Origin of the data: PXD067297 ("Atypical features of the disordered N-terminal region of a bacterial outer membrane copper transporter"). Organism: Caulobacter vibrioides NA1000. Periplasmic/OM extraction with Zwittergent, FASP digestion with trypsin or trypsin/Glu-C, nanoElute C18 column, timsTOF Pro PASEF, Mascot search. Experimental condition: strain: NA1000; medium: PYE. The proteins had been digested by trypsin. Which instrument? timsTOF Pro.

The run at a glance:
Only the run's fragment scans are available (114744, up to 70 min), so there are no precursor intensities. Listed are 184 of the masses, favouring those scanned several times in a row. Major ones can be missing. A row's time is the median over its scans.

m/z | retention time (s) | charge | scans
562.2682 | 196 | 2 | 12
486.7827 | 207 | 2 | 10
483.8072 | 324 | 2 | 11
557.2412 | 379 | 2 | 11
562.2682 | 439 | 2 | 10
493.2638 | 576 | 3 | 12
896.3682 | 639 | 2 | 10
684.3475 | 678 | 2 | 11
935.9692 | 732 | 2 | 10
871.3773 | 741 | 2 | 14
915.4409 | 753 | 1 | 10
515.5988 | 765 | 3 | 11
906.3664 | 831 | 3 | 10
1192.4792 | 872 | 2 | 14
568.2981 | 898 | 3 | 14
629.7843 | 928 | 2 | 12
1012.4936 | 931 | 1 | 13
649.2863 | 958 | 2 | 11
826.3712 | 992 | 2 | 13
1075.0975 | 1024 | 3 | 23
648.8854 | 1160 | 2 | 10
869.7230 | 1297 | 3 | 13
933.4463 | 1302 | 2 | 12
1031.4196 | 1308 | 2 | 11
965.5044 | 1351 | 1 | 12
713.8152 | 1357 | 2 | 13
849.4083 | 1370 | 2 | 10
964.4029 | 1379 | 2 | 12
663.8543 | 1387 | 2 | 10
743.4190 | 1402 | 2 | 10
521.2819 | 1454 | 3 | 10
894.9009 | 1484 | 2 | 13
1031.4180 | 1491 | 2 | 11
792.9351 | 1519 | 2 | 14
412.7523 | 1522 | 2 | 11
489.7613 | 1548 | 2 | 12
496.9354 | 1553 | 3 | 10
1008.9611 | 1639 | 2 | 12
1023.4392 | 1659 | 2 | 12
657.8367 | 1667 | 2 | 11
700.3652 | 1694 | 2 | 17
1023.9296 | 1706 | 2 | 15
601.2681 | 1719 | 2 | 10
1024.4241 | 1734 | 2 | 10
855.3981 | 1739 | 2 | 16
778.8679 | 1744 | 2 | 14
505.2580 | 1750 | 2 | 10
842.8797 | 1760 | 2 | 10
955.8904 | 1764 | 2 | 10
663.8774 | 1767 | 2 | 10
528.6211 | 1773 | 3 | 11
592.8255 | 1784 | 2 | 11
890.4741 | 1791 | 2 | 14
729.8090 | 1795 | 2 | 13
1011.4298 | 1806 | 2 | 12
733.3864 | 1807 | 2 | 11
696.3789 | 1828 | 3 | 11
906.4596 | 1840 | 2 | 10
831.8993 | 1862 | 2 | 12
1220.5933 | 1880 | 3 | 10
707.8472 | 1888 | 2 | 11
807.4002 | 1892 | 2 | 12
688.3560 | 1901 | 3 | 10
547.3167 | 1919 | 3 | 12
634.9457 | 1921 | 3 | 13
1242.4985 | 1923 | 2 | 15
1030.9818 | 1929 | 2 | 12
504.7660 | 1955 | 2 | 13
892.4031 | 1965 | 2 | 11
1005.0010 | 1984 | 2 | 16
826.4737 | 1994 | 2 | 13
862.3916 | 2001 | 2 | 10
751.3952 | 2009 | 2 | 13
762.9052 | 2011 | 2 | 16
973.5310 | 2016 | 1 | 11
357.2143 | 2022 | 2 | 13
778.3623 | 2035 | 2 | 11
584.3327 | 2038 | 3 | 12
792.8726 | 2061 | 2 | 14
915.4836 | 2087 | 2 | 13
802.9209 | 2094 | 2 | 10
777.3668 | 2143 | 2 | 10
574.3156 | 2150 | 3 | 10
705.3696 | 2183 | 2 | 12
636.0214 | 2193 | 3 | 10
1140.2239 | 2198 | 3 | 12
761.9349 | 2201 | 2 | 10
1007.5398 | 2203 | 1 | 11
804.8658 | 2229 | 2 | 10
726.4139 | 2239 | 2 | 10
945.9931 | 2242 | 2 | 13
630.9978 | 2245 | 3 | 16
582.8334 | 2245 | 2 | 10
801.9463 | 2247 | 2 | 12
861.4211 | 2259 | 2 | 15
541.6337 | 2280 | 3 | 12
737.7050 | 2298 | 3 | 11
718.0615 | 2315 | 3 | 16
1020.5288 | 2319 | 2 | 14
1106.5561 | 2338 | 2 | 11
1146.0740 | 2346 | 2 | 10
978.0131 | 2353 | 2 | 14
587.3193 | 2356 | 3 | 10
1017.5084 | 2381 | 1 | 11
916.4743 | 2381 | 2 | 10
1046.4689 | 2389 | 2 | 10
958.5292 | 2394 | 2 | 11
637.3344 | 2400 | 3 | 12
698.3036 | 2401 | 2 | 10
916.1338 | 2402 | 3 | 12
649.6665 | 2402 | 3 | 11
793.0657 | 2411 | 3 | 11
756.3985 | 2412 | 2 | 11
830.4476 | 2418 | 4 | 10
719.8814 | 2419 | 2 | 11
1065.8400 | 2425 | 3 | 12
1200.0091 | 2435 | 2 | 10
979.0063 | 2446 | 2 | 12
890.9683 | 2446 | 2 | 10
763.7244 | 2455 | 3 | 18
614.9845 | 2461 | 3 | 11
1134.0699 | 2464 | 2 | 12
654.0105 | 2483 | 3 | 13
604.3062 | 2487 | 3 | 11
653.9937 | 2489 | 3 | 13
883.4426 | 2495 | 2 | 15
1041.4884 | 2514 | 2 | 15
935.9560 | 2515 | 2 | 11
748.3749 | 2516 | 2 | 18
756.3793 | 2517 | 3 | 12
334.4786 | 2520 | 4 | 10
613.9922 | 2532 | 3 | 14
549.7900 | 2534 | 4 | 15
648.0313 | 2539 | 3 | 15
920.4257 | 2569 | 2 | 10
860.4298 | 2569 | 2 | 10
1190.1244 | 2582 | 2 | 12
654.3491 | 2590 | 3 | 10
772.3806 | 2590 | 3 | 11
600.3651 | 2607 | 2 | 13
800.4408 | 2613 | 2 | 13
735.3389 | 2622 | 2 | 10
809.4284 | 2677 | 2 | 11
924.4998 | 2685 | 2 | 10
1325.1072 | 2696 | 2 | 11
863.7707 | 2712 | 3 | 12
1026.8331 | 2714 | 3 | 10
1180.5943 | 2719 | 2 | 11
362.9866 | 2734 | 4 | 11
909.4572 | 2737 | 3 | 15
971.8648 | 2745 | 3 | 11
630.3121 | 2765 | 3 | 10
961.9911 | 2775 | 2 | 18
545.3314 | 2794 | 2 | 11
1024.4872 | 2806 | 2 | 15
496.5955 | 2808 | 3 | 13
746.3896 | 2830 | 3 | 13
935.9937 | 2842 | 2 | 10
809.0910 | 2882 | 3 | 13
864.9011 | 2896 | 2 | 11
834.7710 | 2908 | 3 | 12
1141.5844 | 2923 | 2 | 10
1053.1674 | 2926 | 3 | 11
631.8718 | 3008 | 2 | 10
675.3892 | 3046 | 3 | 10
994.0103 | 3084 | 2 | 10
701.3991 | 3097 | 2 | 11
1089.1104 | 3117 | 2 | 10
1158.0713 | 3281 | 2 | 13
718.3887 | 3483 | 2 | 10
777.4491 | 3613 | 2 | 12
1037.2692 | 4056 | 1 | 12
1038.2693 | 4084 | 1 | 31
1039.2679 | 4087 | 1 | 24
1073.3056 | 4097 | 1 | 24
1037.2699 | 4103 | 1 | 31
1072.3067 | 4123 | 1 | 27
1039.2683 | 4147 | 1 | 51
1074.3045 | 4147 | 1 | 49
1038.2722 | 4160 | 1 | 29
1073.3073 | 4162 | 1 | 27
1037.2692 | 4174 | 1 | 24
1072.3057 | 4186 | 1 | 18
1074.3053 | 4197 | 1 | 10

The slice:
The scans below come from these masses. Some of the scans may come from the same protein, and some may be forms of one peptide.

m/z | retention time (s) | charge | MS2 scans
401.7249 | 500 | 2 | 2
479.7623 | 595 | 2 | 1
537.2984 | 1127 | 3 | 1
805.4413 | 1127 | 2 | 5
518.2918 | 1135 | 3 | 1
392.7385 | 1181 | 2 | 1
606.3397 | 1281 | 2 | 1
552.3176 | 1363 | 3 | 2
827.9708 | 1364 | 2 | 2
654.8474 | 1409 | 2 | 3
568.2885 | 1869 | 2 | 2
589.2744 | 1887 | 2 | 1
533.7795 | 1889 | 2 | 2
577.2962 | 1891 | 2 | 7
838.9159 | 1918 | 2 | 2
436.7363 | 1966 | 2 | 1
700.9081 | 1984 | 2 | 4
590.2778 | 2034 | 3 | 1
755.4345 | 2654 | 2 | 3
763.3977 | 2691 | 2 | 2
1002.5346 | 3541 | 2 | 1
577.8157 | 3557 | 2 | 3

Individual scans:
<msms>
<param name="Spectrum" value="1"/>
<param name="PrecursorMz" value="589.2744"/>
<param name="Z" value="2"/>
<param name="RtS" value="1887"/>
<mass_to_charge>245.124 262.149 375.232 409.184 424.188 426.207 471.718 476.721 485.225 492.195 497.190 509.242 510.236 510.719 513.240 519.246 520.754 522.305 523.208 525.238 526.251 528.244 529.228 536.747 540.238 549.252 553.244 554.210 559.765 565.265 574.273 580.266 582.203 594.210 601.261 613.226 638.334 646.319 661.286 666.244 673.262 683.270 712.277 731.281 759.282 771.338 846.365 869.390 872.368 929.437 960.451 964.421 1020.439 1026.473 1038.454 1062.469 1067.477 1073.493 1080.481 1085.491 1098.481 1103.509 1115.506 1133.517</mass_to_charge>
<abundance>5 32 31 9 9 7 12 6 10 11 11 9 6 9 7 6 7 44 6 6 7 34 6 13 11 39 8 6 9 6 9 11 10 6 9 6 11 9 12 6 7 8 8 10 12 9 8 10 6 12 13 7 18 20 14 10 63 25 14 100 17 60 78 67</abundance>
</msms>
Ion assignments:
- y2 +SR, 262.149
- y3 +I, 375.232
- y4 +F, 522.305
- y5 +D[+23.9581], 661.286
- y2-NH3, 245.124
- y6-H2O, 771.338
- y7-H2O, 872.368
- y9-NH3, 1073.493
- y9-H2O++, 536.747
- p-H2O++, 580.266
Peptide call: SSITQDFISR, carrying an aluminium ion in place of three protons (+23.958 Da) at an undetermined site
Confidence: 40%
Could also be: anything else [60%]
From: TonB-dependent receptor (CCNA_00210, A0A0H3C4Q2), if the peptide is right

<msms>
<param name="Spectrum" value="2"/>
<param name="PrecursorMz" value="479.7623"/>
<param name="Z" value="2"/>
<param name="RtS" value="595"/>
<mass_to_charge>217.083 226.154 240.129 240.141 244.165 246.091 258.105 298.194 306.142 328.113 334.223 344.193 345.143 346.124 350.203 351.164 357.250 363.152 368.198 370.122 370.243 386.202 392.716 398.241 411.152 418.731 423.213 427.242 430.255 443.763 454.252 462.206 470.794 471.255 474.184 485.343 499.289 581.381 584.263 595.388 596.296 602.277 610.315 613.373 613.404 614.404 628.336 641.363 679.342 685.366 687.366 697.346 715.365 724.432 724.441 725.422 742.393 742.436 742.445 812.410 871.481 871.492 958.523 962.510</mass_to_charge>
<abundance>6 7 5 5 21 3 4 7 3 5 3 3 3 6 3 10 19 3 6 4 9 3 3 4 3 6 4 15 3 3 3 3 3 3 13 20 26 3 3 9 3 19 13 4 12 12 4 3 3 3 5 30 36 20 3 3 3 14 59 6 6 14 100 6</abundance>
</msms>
Ion assignments:
- y2 +PK, 244.165
- y3 +L, 357.250
- y4 +K, 485.343
- y5 +Q, 613.404
- y6 +E, 742.445
- y7 +E, 871.492
- b2 +SE, 217.083
- b3 +E, 346.124
- b4 +Q, 474.184
- b5 +K, 602.277
- b6 +L, 715.365
- b7 +P, 812.410
- y2-H2O, 226.154
- y6-H2O, 724.432
- y6-NH3, 725.422
- y7-H2O++, 427.242
- b3-H2O, 328.113
- b5-H2O, 584.263
- b6-H2O, 697.346
- a6, 687.366
- p-NH3++, 471.255
- p, 958.523
- int QKL, 370.243
- int EQK, 386.202
- int EQKL, 499.289
Peptide call: SEEQKLPK
Confidence: 99%
From: Probable GTP-binding protein EngB (engB, B8H1E7)

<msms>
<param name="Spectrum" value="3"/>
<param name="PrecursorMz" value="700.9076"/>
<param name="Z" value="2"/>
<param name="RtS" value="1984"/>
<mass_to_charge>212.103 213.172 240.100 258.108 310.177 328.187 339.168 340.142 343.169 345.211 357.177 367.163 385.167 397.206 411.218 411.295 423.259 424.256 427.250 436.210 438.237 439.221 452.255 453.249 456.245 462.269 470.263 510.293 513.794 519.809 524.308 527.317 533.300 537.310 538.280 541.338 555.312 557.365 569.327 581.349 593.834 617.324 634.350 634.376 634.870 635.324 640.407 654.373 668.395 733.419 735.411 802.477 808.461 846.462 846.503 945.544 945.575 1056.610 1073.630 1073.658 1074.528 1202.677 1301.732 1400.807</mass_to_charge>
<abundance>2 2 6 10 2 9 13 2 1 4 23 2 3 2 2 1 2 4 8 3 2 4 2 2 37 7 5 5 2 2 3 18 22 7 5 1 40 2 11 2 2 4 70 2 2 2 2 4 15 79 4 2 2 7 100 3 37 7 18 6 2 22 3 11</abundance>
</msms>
Ion assignments:
- y4, 462.269
- y5 +A, 533.300
- y6 +T, 634.350
- y7 +V, 733.419
- y8 +I, 846.503
- y9 +V, 945.575
- y10 +Q, 1073.630
- y10++, 537.310
- y11 +E, 1202.677
- y12 +V, 1301.732
- b3 +VVE, 328.187
- b4 +Q, 456.245
- b5 +V, 555.312
- b6 +I, 668.395
- y6-NH3, 617.324
- y10-NH3, 1056.610
- b3-H2O, 310.177
- b4-H2O, 438.237
- b4-NH3, 439.221
- b5-NH3, 538.280
- a5, 527.317
- p, 1400.807
- int EQ, 258.108
- int VEQ-H2O, 339.168
- int VEQ, 357.177
- int EQVI, 470.263
Peptide call: VVEQVIVTASTVR
Confidence: 99%
From: TonB-dependent receptor (CCNA_00210, A0A0H3C4Q2)

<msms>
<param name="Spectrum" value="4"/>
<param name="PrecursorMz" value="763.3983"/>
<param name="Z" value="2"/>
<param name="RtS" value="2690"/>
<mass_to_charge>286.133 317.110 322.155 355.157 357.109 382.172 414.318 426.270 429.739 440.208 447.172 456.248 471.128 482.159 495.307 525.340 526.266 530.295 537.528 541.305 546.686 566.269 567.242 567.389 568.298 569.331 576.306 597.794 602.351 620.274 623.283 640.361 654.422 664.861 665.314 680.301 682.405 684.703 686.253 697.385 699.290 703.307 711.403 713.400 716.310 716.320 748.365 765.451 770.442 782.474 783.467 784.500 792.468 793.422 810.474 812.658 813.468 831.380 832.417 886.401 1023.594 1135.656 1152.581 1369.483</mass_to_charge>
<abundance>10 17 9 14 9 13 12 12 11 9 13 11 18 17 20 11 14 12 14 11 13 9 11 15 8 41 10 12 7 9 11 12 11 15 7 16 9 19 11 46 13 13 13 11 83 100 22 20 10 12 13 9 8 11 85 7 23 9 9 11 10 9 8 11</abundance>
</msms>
Ion assignments:
- y7, 716.320
- b5, 525.340
- b6 +D, 640.361
- b7 +G, 697.385
- b8 +I, 810.474
- y7-NH3, 699.290
- b8-H2O, 792.468
- a8, 782.474
- int NDS, 317.110
- int ALLQ, 426.270
Peptide call: VALLQDGIPLNDSGN
Confidence: 80%
Could also be: anything else [20%]
From: TonB-dependent receptor (CCNA_00210, A0A0H3C4Q2), if the peptide is right

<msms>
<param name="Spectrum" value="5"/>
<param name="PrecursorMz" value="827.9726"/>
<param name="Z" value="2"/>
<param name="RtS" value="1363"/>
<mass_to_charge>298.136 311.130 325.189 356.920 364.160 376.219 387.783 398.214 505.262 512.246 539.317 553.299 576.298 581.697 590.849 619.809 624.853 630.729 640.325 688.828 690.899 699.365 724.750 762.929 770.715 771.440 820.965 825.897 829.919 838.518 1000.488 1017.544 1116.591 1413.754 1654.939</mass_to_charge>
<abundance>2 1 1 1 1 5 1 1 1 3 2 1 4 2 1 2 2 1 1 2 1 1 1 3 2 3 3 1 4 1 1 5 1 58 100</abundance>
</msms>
Ion assignments:
- y3 +TQK, 376.219
- y4 +E, 505.262
- y5 +A, 576.298
- y9, 1017.544
- y13, 1413.754
- b5, 539.317
- b13++, 690.899
- p, 1654.939
- int PAEVDK, 640.325
Peptide call: IKPAEVDKVVAETQK
Confidence: 99%
From: Probable GTP-binding protein EngB (engB, B8H1E7)

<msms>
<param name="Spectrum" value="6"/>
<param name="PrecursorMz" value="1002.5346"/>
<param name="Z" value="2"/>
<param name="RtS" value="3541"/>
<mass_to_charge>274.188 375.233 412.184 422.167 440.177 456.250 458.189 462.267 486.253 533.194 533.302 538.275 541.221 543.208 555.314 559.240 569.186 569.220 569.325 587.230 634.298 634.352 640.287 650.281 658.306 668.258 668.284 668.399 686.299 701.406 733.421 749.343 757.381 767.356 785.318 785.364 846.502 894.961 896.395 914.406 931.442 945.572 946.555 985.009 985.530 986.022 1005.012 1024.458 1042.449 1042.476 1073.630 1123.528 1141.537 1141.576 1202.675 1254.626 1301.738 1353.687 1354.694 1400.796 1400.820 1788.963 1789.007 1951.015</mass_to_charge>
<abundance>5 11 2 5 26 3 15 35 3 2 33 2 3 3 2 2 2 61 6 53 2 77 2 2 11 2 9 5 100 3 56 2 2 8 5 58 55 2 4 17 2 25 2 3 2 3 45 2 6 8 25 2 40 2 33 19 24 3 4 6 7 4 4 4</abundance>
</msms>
Against scan 3, this peptide measures about 603.25 Da heavier. The peaks in common include scan 3's y5, y6, y7, y8, y9, y10, y11 and y12. Shifted by that mass: that scan's b3 to 931.442 (b9 here).
Ion assignments:
- y2 +VR, 274.188
- y3 +T, 375.233
- y4 +S, 462.267
- y5 +A, 533.302
- y6 +T, 634.352
- y7 +V, 733.421
- y8 +I, 846.502
- y9 +V, 945.572
- y10 +Q, 1073.630
- y11 +E, 1202.675
- y12 +V, 1301.738
- y13 +V, 1400.820
- y17, 1788.963
- b9, 931.442
- b5-NH3, 458.189
- b6-NH3, 587.230
- b7-NH3, 686.299
- b8-NH3, 785.364
- b9-NH3, 914.406
- b10-NH3, 1042.476
- b11-NH3, 1141.537
- b12-NH3, 1254.626
- b13-NH3, 1353.687
- b13-NH3 iso1, 1354.694
Peptide call: QSTGTEVVEQVIVTASTVR
Confidence: 99%
From: TonB-dependent receptor (CCNA_00210, A0A0H3C4Q2)

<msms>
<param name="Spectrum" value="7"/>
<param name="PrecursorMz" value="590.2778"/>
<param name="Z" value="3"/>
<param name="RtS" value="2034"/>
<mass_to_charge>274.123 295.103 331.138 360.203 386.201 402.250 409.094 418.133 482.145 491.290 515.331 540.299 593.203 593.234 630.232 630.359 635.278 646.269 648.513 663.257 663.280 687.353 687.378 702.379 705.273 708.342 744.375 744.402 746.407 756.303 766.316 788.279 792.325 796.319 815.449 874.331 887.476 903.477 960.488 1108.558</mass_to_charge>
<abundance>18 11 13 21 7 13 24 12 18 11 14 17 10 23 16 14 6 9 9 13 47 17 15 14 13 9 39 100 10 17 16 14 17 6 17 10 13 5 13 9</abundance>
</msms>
Ion assignments:
- y3 +NIR, 402.250
- y4 +I, 515.331
- y5 +D, 630.359
- y6 +G, 687.378
- y7 +G, 744.402
- y8 +A, 815.449
- b6, 663.280
- b7-H2O, 792.325
- a6, 635.278
Peptide call: FTNNDAFGSAGGDINIR
Confidence: 90%
From: TonB-dependent receptor (CCNA_00210, A0A0H3C4Q2)

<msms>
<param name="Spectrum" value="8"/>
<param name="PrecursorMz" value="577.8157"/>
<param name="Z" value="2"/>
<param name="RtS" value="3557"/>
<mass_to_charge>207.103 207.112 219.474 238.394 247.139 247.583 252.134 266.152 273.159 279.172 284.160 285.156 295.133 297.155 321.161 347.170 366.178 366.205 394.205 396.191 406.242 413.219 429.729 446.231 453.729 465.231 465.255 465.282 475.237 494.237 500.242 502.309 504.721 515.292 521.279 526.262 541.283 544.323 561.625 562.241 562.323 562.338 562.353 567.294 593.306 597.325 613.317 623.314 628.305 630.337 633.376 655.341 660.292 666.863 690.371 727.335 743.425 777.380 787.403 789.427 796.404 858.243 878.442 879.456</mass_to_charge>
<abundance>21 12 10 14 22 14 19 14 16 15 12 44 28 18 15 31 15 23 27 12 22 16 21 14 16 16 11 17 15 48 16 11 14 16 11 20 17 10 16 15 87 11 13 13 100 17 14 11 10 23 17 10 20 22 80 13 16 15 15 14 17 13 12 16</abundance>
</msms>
Ion assignments:
- y2 +FI, 279.172
- y3 +S, 366.205
- y5 +PV, 562.323
- b2 +VF, 247.139
- b4 +FA, 465.255
- b5 +Q, 593.306
- b6 +P, 690.371
- b7 +V, 789.427
- y5-H2O, 544.323
- int PVS-H2O, 266.152
- int PVS, 284.160
- int AQP, 297.155
- int FAQ, 347.170
Peptide call: VFFAQPVSFI
Confidence: 98%
From: Probable GTP-binding protein EngB (engB, B8H1E7)

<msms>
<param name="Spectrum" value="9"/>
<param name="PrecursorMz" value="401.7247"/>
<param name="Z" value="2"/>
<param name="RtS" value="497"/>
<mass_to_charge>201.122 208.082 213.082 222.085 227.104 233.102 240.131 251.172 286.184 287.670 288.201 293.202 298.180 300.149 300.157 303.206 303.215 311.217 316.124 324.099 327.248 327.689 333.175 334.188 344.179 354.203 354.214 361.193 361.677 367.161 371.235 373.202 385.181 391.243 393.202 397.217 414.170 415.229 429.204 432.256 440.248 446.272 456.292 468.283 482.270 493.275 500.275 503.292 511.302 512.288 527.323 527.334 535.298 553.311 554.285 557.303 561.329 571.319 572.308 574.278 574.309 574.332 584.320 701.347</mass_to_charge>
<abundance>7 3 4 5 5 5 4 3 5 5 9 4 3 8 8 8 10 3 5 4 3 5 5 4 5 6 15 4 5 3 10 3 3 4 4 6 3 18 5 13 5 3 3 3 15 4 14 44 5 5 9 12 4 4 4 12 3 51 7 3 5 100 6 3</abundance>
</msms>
Ion assignments:
- y2 +KR, 303.215
- y3 +E, 432.256
- y4 +A, 503.292
- y5 +A, 574.332
- y5++, 287.670
- b3 +DLA, 300.157
- y2-NH3, 286.184
- y3-NH3, 415.229
- y5-NH3, 557.303
- a2, 201.122
Peptide call: DLAAEKR
Confidence: 80%
Could also be: anything else [20%]
From: Cystine transport ATP-binding protein (CCNA_01506, A0A0H3C7I6), if the peptide is right

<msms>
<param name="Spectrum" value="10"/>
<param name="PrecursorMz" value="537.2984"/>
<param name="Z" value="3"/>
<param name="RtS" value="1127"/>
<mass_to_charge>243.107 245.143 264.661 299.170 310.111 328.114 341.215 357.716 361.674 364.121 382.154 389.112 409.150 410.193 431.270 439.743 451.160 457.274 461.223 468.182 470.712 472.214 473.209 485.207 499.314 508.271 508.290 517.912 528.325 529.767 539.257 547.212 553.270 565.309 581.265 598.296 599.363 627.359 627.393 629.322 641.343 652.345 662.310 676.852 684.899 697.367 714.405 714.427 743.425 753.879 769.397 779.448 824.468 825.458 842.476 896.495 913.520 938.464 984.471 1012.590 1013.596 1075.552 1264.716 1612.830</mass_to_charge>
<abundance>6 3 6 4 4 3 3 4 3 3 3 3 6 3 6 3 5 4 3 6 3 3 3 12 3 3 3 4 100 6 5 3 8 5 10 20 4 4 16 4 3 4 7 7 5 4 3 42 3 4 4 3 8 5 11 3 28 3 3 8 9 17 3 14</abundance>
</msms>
Ion assignments:
- y3 +K[+57.0215]AR, 431.270
- y4 +P, 528.325
- y4++, 264.661
- y5 +V, 627.393
- y6 +S, 714.427
- y6++, 357.716
- y7 +Q, 842.476
- y8 +A, 913.520
- y9 +V, 1012.590
- y12++ +GAI, 627.359
- b2 +NQ, 243.107
- b5 +NGA, 485.207
- b6 +I, 598.296
- b7 +V, 697.367
- y7-H2O, 824.468
- y7-NH3, 825.458
- y8-NH3, 896.495
- b5-NH3, 468.182
- b6-NH3, 581.265
- int VAQ, 299.170
- int GAIV, 341.215
- y9 iso1, 1013.596
Peptide call: NQNGAIVAQSVPK[+57.0215]AR
Confidence: 70%
Could also be: anything else [30%]
From: TonB-dependent receptor (CCNA_00210, A0A0H3C4Q2), if the peptide is right

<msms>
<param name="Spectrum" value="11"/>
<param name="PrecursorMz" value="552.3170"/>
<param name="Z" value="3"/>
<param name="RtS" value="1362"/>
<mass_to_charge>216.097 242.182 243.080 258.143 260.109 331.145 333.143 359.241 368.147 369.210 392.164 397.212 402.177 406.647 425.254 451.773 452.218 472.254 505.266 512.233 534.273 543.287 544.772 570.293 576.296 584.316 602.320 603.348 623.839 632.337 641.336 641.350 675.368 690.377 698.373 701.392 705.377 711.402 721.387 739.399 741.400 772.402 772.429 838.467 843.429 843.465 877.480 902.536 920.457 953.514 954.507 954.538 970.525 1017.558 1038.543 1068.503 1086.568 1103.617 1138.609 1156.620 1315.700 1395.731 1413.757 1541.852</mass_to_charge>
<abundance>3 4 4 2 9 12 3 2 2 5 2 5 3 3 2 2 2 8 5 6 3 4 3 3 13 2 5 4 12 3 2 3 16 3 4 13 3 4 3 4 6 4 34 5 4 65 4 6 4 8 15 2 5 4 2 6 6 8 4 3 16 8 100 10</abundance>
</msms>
Same neutral mass as scan 5, in a different charge state and at about the same time. Recurring here: that scan's y4, y5, y9 and y13.
Ion assignments:
- y4, 505.266
- y5 +A, 576.296
- y6 +V, 675.368
- y8 +KV, 902.536
- y8++, 451.773
- y9 +D, 1017.558
- y13, 1413.757
- y14 +K, 1541.852
- b2 +IK, 242.182
- y2-NH3, 258.143
- y13-H2O, 1395.731
- y13-H2O++, 698.373
- int PAEV, 397.212
- int PAEVD, 512.233
Peptide call: IKPAEVDKVVAETQK
Confidence: 99%
From: Probable GTP-binding protein EngB (engB, B8H1E7)
Another precursor seems to contribute: MQAAVNEALR/2 at m/z 551.79, with b2 260.109, b3 331.145, y3 359.241, b4 402.177, y6 701.392, y7 772.429, y8 843.465

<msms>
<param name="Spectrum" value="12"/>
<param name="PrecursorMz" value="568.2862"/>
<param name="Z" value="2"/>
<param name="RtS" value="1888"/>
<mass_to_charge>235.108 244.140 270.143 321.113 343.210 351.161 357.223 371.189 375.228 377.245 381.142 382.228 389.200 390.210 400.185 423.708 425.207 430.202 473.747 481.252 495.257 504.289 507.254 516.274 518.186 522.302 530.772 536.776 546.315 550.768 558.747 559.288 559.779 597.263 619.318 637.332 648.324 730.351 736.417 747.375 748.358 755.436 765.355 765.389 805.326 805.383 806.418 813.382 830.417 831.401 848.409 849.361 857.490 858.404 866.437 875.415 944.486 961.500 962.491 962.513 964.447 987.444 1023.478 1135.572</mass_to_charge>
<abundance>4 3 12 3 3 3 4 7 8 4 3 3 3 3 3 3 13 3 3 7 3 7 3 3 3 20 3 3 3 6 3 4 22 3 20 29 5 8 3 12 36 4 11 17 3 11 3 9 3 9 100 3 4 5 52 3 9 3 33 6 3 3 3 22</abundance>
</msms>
Ion assignments:
- y3 +ISR, 375.228
- y4 +F, 522.302
- y5 +D, 637.332
- y6 +Q, 765.389
- y7 +T[-18.0106], 848.409
- y8 +I, 961.500
- y8++, 481.252
- b4, 371.189
- y2-H2O, 244.140
- y3-H2O, 357.223
- y4-H2O, 504.289
- y5-H2O, 619.318
- y6-H2O, 747.375
- y6-NH3, 748.358
- y7-H2O, 830.417
- y7-NH3, 831.401
- y8-NH3, 944.486
- b3-H2O, 270.143
- b6-NH3, 597.263
- p-H2O++, 559.288
- p-NH3++, 559.779
- p, 1135.572
Peptide call: SSIT[-18.0106]QDFISR
Confidence: 50%
Could also be: SSITQDFIS[-18.0106]R [20%]; SSITQD[-18.0106]FISR [20%]
The site of the modification is ambiguous.
From: TonB-dependent receptor (CCNA_00210, A0A0H3C4Q2)

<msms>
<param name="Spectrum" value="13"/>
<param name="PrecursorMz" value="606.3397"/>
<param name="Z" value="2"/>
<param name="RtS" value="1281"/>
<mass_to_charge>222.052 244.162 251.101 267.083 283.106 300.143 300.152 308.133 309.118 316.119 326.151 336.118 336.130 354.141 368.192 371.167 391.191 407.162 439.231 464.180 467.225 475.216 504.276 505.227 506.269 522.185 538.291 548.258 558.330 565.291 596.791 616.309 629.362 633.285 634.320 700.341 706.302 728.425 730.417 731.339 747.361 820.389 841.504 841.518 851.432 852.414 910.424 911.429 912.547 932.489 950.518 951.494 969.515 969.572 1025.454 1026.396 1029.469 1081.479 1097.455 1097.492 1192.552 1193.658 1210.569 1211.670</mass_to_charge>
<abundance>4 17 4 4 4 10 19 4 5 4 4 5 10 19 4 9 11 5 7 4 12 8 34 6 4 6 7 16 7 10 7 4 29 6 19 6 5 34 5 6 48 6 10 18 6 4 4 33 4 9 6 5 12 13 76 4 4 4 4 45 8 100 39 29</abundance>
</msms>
Ion assignments:
- y2 +PK, 244.162
- y5 +QSV, 558.330
- y6 +A, 629.362
- y7 +V, 728.425
- y8 +I, 841.518
- y9 +A, 912.547
- y10 +G, 969.572
- b4, 371.167
- b3-NH3, 283.106
- b4-NH3, 354.141
- b5-NH3, 467.225
- b9-H2O, 851.432
- b9-NH3, 852.414
- b10-H2O, 950.518
- b10-NH3, 951.494
- p, 1211.670
Peptide call: QNGAIVAQSVPK
Confidence: 99%
From: TonB-dependent receptor (CCNA_00210, A0A0H3C4Q2)

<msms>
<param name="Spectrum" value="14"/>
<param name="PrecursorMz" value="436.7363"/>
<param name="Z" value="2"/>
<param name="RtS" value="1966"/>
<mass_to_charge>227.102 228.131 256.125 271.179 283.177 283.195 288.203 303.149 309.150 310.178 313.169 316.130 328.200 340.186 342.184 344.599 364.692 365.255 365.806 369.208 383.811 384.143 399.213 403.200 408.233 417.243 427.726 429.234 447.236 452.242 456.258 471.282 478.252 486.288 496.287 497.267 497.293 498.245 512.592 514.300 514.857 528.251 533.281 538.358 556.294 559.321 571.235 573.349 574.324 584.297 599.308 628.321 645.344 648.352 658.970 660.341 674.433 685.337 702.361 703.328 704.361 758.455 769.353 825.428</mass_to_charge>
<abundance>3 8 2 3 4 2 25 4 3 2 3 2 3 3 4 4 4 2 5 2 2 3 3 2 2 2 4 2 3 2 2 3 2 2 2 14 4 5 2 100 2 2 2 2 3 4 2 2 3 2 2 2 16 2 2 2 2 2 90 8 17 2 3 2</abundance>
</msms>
Ion assignments:
- y2 +LR, 288.203
- y3 +E, 417.243
- y4 +P, 514.300
- y5 +M, 645.344
- y6 +G, 702.361
- y7++ +L, 408.233
- b3 +GLG, 228.131
- y2-NH3, 271.179
- y4-H2O, 496.287
- y4-NH3, 497.267
- y5-NH3, 628.321
- y6-NH3, 685.337
- y7-H2O++, 399.213
- p-H2O++, 427.726
- int PE, 227.102
- int PEL, 340.186
Peptide call: GLGMPELR
Confidence: 99%
From: Probable GTP-binding protein EngB (engB, B8H1E7)

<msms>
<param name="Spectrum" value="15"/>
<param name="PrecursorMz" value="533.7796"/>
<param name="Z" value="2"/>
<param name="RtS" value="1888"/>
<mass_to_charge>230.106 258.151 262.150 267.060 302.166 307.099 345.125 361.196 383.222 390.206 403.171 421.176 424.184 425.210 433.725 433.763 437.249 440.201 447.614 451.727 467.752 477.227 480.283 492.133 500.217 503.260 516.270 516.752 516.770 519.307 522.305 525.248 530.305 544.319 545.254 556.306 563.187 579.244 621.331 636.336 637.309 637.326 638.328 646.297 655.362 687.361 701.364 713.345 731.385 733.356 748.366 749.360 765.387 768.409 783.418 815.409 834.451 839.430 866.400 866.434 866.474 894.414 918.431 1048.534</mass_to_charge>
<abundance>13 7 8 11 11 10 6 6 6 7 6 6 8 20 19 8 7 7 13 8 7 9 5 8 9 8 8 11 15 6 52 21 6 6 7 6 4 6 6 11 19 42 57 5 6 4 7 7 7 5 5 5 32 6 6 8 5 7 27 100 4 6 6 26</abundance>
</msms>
Ion assignments:
- y2 +SR, 262.150
- y4 +FI, 522.305
- y5 +D, 637.326
- y6 +Q, 765.387
- y7 +T, 866.434
- y7++, 433.725
- b3 +SIT, 302.166
- b5 +QD, 545.254
- y6-NH3, 748.366
- y7-NH3++, 425.210
Peptide call: SITQDFISR
Confidence: 99%
From: TonB-dependent receptor (CCNA_00210, A0A0H3C4Q2)

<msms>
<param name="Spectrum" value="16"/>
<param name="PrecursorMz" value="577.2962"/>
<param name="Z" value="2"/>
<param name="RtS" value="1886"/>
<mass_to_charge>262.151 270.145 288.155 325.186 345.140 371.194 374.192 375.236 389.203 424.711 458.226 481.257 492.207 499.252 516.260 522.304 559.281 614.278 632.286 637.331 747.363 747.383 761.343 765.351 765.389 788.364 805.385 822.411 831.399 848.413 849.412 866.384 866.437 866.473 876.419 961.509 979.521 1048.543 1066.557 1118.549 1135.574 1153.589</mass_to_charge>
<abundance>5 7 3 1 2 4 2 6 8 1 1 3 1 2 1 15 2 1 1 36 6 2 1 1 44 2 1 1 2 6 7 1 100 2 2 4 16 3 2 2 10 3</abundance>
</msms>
Compared with scan 15, this peptide measures about 87.03 Da heavier. The peaks in common include that scan's y2, y4, y5, y6 and y7. Shifted by that mass: that scan's b3 to 389.203 (b4 here), b5 to 632.286 (b6 here).
Ion assignments:
- y2 +SR, 262.151
- y3 +I, 375.236
- y4 +F, 522.304
- y5 +D, 637.331
- y6 +Q, 765.389
- y7 +T, 866.437
- y8 +I, 979.521
- y9 +S, 1066.557
- b3 +SSI, 288.155
- b4 +T, 389.203
- b6 +QD, 632.286
- y6-H2O, 747.383
- y6-H2O++, 374.192
- y7-NH3, 849.412
- y8-H2O, 961.509
- y8-H2O++, 481.257
- y9-H2O, 1048.543
- b3-H2O, 270.145
- b4-H2O, 371.194
- b5-H2O, 499.252
- b6-H2O, 614.278
- b7-H2O, 761.343
- p, 1153.589
- int TQD, 345.140
- int ITQD, 458.226
- int TQDF, 492.207
Peptide call: SSITQDFISR
Confidence: 99%
From: TonB-dependent receptor (CCNA_00210, A0A0H3C4Q2)

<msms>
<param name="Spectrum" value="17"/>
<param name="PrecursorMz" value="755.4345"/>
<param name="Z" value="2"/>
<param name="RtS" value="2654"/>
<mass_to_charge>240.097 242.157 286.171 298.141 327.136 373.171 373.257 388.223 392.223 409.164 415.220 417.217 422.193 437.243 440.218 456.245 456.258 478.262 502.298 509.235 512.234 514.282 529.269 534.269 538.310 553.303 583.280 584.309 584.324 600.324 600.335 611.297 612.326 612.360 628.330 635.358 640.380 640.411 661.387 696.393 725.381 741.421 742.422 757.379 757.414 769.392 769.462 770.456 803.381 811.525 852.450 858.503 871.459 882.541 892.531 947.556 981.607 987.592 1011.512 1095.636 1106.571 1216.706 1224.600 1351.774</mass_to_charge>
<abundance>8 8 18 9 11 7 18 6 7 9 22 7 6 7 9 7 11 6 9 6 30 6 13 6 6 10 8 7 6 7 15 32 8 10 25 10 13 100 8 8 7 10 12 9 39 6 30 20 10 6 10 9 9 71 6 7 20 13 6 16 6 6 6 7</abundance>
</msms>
Ion assignments:
- y3 +VVR, 373.257
- y6 +GPI, 640.411
- y7 +E, 769.462
- y8 +I, 882.541
- y9 +V, 981.607
- y10 +N, 1095.636
- b3 +TAL, 286.171
- b4 +E, 415.220
- b5 +N, 529.269
- b6 +V, 628.330
- b7 +I, 741.421
- y13-NH3++, 696.393
- b5-NH3, 512.234
- b6-NH3, 611.297
- b8-H2O, 852.450
- a6, 600.335
- int LENV, 456.245
Peptide call: TALENVIEGPIVVR
Confidence: 99%
From: Cystine transport ATP-binding protein (CCNA_01506, A0A0H3C7I6)

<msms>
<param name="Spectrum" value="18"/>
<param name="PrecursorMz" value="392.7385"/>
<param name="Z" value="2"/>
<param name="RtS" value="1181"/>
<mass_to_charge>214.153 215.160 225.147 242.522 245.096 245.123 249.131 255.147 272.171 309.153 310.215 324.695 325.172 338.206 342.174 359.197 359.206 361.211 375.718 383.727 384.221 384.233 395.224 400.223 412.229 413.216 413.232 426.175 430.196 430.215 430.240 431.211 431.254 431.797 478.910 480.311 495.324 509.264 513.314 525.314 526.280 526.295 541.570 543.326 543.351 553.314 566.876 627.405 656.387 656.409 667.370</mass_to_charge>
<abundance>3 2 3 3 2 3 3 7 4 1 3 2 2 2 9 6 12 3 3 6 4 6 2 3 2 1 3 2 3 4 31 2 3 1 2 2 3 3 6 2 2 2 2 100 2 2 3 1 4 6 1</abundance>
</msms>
Ion assignments:
- y2 +PR, 272.171
- y3 +S, 359.206
- y4 +A, 430.240
- y5 +L, 543.326
- y6 +L, 656.409
- y2-NH3, 255.147
- y3-NH3, 342.174
- y4-H2O, 412.229
- y4-NH3, 413.216
- y5-H2O, 525.314
- y5-NH3, 526.295
- b3-NH3, 338.206
- a2, 214.153
- p-H2O++, 383.727
- p-NH3++, 384.221
Peptide call: QLLASPR
Confidence: 99%
From: Cystine transport ATP-binding protein (CCNA_01506, A0A0H3C7I6)

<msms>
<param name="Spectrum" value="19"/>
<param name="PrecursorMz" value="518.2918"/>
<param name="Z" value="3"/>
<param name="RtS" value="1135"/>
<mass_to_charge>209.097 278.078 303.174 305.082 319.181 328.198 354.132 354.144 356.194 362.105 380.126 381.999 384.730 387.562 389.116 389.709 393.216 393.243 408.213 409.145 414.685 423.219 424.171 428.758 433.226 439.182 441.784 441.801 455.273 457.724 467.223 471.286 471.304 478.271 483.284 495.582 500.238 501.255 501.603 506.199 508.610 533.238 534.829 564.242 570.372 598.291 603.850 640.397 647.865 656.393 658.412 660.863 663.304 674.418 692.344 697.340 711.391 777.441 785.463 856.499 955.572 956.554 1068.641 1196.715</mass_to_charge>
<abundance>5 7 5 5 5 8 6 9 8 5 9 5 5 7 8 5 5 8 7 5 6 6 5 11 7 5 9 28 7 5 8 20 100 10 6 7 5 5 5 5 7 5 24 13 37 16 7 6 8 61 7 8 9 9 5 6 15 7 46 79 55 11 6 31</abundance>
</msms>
Ion assignments:
- y4, 471.304
- y5 +V, 570.372
- y7 +QS, 785.463
- y8 +A, 856.499
- y8++, 428.758
- y9 +V, 955.572
- y10 +I, 1068.641
- y10++, 534.829
- y12 +GA, 1196.715
- b6, 598.291
- y14-NH3++, 711.391
- int NGAI, 356.194
Peptide call: NQNGAIVAQSVPKAR
Confidence: 99%
From: TonB-dependent receptor (CCNA_00210, A0A0H3C4Q2)

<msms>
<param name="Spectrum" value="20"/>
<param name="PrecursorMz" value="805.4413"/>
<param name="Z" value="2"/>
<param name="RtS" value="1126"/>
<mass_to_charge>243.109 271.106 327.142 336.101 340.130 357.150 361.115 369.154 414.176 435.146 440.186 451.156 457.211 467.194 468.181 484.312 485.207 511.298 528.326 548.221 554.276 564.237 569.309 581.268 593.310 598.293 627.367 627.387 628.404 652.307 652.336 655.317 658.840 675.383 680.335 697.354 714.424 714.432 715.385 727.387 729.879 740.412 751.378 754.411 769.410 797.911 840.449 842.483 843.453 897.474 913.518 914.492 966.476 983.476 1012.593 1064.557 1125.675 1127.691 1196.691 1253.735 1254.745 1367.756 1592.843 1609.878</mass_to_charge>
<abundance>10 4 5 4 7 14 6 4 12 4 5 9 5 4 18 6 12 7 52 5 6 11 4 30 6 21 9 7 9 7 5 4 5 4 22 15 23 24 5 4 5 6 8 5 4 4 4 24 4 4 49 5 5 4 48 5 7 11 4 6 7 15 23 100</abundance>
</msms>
Relative to scan 19, the neutral mass is about 57.01 Da heavier. Recurring here: that scan's b6. Shifted by that mass: that scan's y4 to 528.326, y5 to 627.387, y7 to 842.483, y8 to 913.518, y9 to 1012.593.
Ion assignments:
- y4, 528.326
- y5 +V, 627.387
- y6 +S, 714.424
- y7 +Q, 842.483
- y8 +A, 913.518
- y9 +V, 1012.593
- y10 +I, 1125.675
- y11 +A, 1196.691
- y12 +G, 1253.735
- y12++, 627.367
- y13 +N, 1367.756
- b2 +NQ, 243.109
- b3 +N, 357.150
- b4 +G, 414.176
- b5 +A, 485.207
- b6 +I, 598.293
- b7 +V, 697.354
- b10 +AQS, 983.476
- y4-NH3, 511.298
- y13-H2O++, 675.383
- b3-NH3, 340.130
- b5-H2O, 467.194
- b5-NH3, 468.181
- b6-NH3, 581.268
- b7-NH3, 680.335
- b8-NH3, 751.378
- b10-NH3, 966.476
- b11-H2O, 1064.557
- a5, 457.211
- p, 1609.878
- y12 iso1, 1254.745
Peptide call: NQNGAIVAQSVPK[+57.0215]AR
Confidence: 70%
Could also be: anything else [30%]
From: TonB-dependent receptor (CCNA_00210, A0A0H3C4Q2), if the peptide is right

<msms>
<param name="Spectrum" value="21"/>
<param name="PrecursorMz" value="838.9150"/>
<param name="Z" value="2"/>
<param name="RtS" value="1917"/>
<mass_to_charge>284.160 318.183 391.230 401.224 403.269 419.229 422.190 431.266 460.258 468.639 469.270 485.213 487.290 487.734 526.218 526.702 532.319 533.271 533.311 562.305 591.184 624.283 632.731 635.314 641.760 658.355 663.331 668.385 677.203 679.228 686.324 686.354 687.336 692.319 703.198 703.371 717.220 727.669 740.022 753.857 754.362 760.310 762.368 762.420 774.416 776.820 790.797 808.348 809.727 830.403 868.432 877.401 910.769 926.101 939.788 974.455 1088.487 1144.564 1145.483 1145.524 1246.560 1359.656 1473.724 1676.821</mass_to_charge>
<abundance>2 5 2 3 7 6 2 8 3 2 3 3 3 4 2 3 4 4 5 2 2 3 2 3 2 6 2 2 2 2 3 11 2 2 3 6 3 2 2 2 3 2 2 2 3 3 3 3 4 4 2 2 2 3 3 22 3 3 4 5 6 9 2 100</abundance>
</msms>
Ion assignments:
- y5, 533.271
- y7 +QT, 762.368
- y8 +D, 877.401
- y9 +P, 974.455
- y9++, 487.734
- y10 +N, 1088.487
- y11 +G, 1145.524
- y12 +T, 1246.560
- y13 +I, 1359.656
- y14++ +F, 753.857
- b3 +IGF, 318.183
- b4 +I, 431.266
- b5 +T, 532.319
- b7 +GN, 703.371
- b11, 1144.564
- b7-NH3, 686.354
- a4, 403.269
- p-NH3++, 830.403
- p, 1676.821
- int GFIT, 419.229
- y14++ iso1, 754.362
Peptide call: IGFITGNPDQTASAER
Confidence: 99%
From: SalR-family ligand-binding transcriptional regulator (CCNA_02440, A0A0H3CAN1)

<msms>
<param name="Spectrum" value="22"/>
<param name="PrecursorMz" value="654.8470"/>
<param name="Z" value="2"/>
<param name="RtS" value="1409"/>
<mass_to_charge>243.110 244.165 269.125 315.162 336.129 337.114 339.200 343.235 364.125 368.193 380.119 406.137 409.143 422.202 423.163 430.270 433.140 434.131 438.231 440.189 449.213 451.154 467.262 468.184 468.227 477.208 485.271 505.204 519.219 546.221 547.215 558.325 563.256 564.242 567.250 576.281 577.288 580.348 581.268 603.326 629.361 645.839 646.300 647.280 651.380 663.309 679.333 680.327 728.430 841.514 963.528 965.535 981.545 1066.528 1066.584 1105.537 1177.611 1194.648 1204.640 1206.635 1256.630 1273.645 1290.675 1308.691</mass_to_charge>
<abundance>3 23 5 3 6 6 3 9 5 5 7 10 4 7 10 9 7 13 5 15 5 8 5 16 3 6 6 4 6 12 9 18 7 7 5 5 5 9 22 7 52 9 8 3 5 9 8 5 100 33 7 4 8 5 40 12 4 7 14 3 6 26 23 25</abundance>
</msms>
Against scan 13, the neutral mass is about 97.01 Da heavier. Recurring here: that scan's y2, y5, y6, y7 and y8. Moved by the same mass: scan 13's b4 to 468.184 (b5 here), y10 to 1066.584 (y11 here).
Ion assignments:
- y2 +PK, 244.165
- y3 +V, 343.235
- y4 +S, 430.270
- y5 +Q, 558.325
- y6 +A, 629.361
- y7 +V, 728.430
- y8 +I, 841.514
- y11 +N[-17.0265]GA, 1066.584
- y12 +Q, 1194.648
- b2 +NQ, 243.110
- b5 +N[-17.0265]GA, 468.184
- b6 +I, 581.268
- y12-NH3, 1177.611
- b4-NH3, 380.119
- b5-NH3, 451.154
- b6-H2O, 563.256
- b6-NH3, 564.242
- b7-NH3, 663.309
- a5, 440.189
- p-H2O++, 645.839
- p, 1308.691
Peptide call: NQN[-17.0265]GAIVAQSVPK
Confidence: 70%
Could also be: anything else [30%]
From: TonB-dependent receptor (CCNA_00210, A0A0H3C4Q2), if the peptide is right

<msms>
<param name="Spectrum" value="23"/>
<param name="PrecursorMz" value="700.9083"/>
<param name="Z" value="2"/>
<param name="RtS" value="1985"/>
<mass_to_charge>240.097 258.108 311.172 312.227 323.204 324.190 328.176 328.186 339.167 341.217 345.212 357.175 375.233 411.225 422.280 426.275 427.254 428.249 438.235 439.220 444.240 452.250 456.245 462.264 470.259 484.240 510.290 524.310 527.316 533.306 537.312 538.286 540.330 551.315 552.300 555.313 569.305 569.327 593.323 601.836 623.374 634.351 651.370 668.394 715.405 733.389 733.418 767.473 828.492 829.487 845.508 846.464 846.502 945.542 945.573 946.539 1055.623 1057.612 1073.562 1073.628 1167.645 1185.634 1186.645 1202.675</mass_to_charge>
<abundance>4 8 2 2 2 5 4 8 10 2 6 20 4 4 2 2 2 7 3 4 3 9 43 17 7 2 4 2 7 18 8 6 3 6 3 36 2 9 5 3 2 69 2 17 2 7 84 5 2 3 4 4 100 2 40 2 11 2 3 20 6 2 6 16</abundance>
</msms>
The same precursor as scan 3 and at about the same time. Recurring here: that scan's y5, y6, y7, y8, y9, y10, y10++ and y11.
Ion assignments:
- y3 +TVR, 375.233
- y4 +S, 462.264
- y5 +A, 533.306
- y6 +T, 634.351
- y7 +V, 733.418
- y8 +I, 846.502
- y9 +V, 945.573
- y10 +Q, 1073.628
- y10++, 537.312
- y11 +E, 1202.675
- y11++, 601.836
- y12++ +V, 651.370
- b3 +VVE, 328.186
- b4 +Q, 456.245
- b5 +V, 555.313
- b6 +I, 668.394
- b7 +V, 767.473
- y7-H2O, 715.405
- y8-H2O, 828.492
- y8-NH3, 829.487
- y10-H2O, 1055.623
- y11-NH3, 1185.634
- y11-NH3++, 593.323
- b4-H2O, 438.235
- b4-NH3, 439.220
- b5-NH3, 538.286
- a4, 428.249
- a5, 527.316
- int EQ-H2O, 240.097
- int EQ, 258.108
- int VIV, 312.227
- int VEQ-H2O, 339.167
- int QVI, 341.217
- int VEQ, 357.175
- int EQVI, 470.259
Peptide call: VVEQVIVTASTVR
Confidence: 99%
From: TonB-dependent receptor (CCNA_00210, A0A0H3C4Q2)

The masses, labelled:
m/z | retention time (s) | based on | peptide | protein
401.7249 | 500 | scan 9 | DLAAEKR (uncertain) | Cystine transport ATP-binding protein (A0A0H3C7I6), if the peptide is right
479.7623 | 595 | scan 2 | SEEQKLPK | engB
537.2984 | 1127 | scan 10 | NQNGAIVAQSVPK[+57.0215]AR (uncertain) | TonB-dependent receptor (A0A0H3C4Q2), if the peptide is right
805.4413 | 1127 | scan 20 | NQNGAIVAQSVPK[+57.0215]AR (uncertain) | TonB-dependent receptor (A0A0H3C4Q2), if the peptide is right
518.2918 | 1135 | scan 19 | NQNGAIVAQSVPKAR | TonB-dependent receptor (A0A0H3C4Q2)
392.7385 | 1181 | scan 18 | QLLASPR | Cystine transport ATP-binding protein (A0A0H3C7I6)
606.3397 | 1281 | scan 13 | QNGAIVAQSVPK | TonB-dependent receptor (A0A0H3C4Q2)
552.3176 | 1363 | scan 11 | IKPAEVDKVVAETQK | engB
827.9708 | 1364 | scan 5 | IKPAEVDKVVAETQK | engB
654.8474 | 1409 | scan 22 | NQN[-17.0265]GAIVAQSVPK (uncertain) | TonB-dependent receptor (A0A0H3C4Q2), if the peptide is right
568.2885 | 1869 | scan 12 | SSIT[-18.0106]QDFISR (site uncertain) | TonB-dependent receptor (A0A0H3C4Q2)
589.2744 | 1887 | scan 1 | SSITQDFISR with an aluminium ion in place of three protons (+23.958 Da) (unlocalised) (only a guess) | TonB-dependent receptor (A0A0H3C4Q2), if the peptide is right
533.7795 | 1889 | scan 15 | SITQDFISR | TonB-dependent receptor (A0A0H3C4Q2)
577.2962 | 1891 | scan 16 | SSITQDFISR | TonB-dependent receptor (A0A0H3C4Q2)
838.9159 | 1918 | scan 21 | IGFITGNPDQTASAER | SalR-family ligand-binding transcriptional regulator (A0A0H3CAN1)
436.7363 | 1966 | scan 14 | GLGMPELR | engB
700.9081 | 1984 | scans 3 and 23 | VVEQVIVTASTVR | TonB-dependent receptor (A0A0H3C4Q2)
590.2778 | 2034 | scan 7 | FTNNDAFGSAGGDINIR | TonB-dependent receptor (A0A0H3C4Q2)
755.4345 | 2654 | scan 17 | TALENVIEGPIVVR | Cystine transport ATP-binding protein (A0A0H3C7I6)
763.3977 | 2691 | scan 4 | VALLQDGIPLNDSGN (uncertain) | TonB-dependent receptor (A0A0H3C4Q2), if the peptide is right
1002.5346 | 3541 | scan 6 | QSTGTEVVEQVIVTASTVR | TonB-dependent receptor (A0A0H3C4Q2)
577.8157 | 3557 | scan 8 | VFFAQPVSFI | engB

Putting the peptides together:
- Scans 2, 5, 8, 11 and 14: 4 peptides of Probable GTP-binding protein EngB (engB, B8H1E7). These scans cover residues 2-9, 31-40, 178-192 and 212-219 of its 229 residues.
- Scans 3, 6, 7, 12, 13, 15, 16, 19 and 23: 7 peptides of TonB-dependent receptor (CCNA_00210, A0A0H3C4Q2). These scans cover residues 26-69 and 88-104 of its 803 residues. Scans 1, 4, 10, 20 and 22 may belong here too.
- Scans 17 and 18: 2 peptides of Cystine transport ATP-binding protein (CCNA_01506, A0A0H3C7I6). These scans cover residues 95-108 and 224-230 of its 246 residues. Scan 9 may belong here too.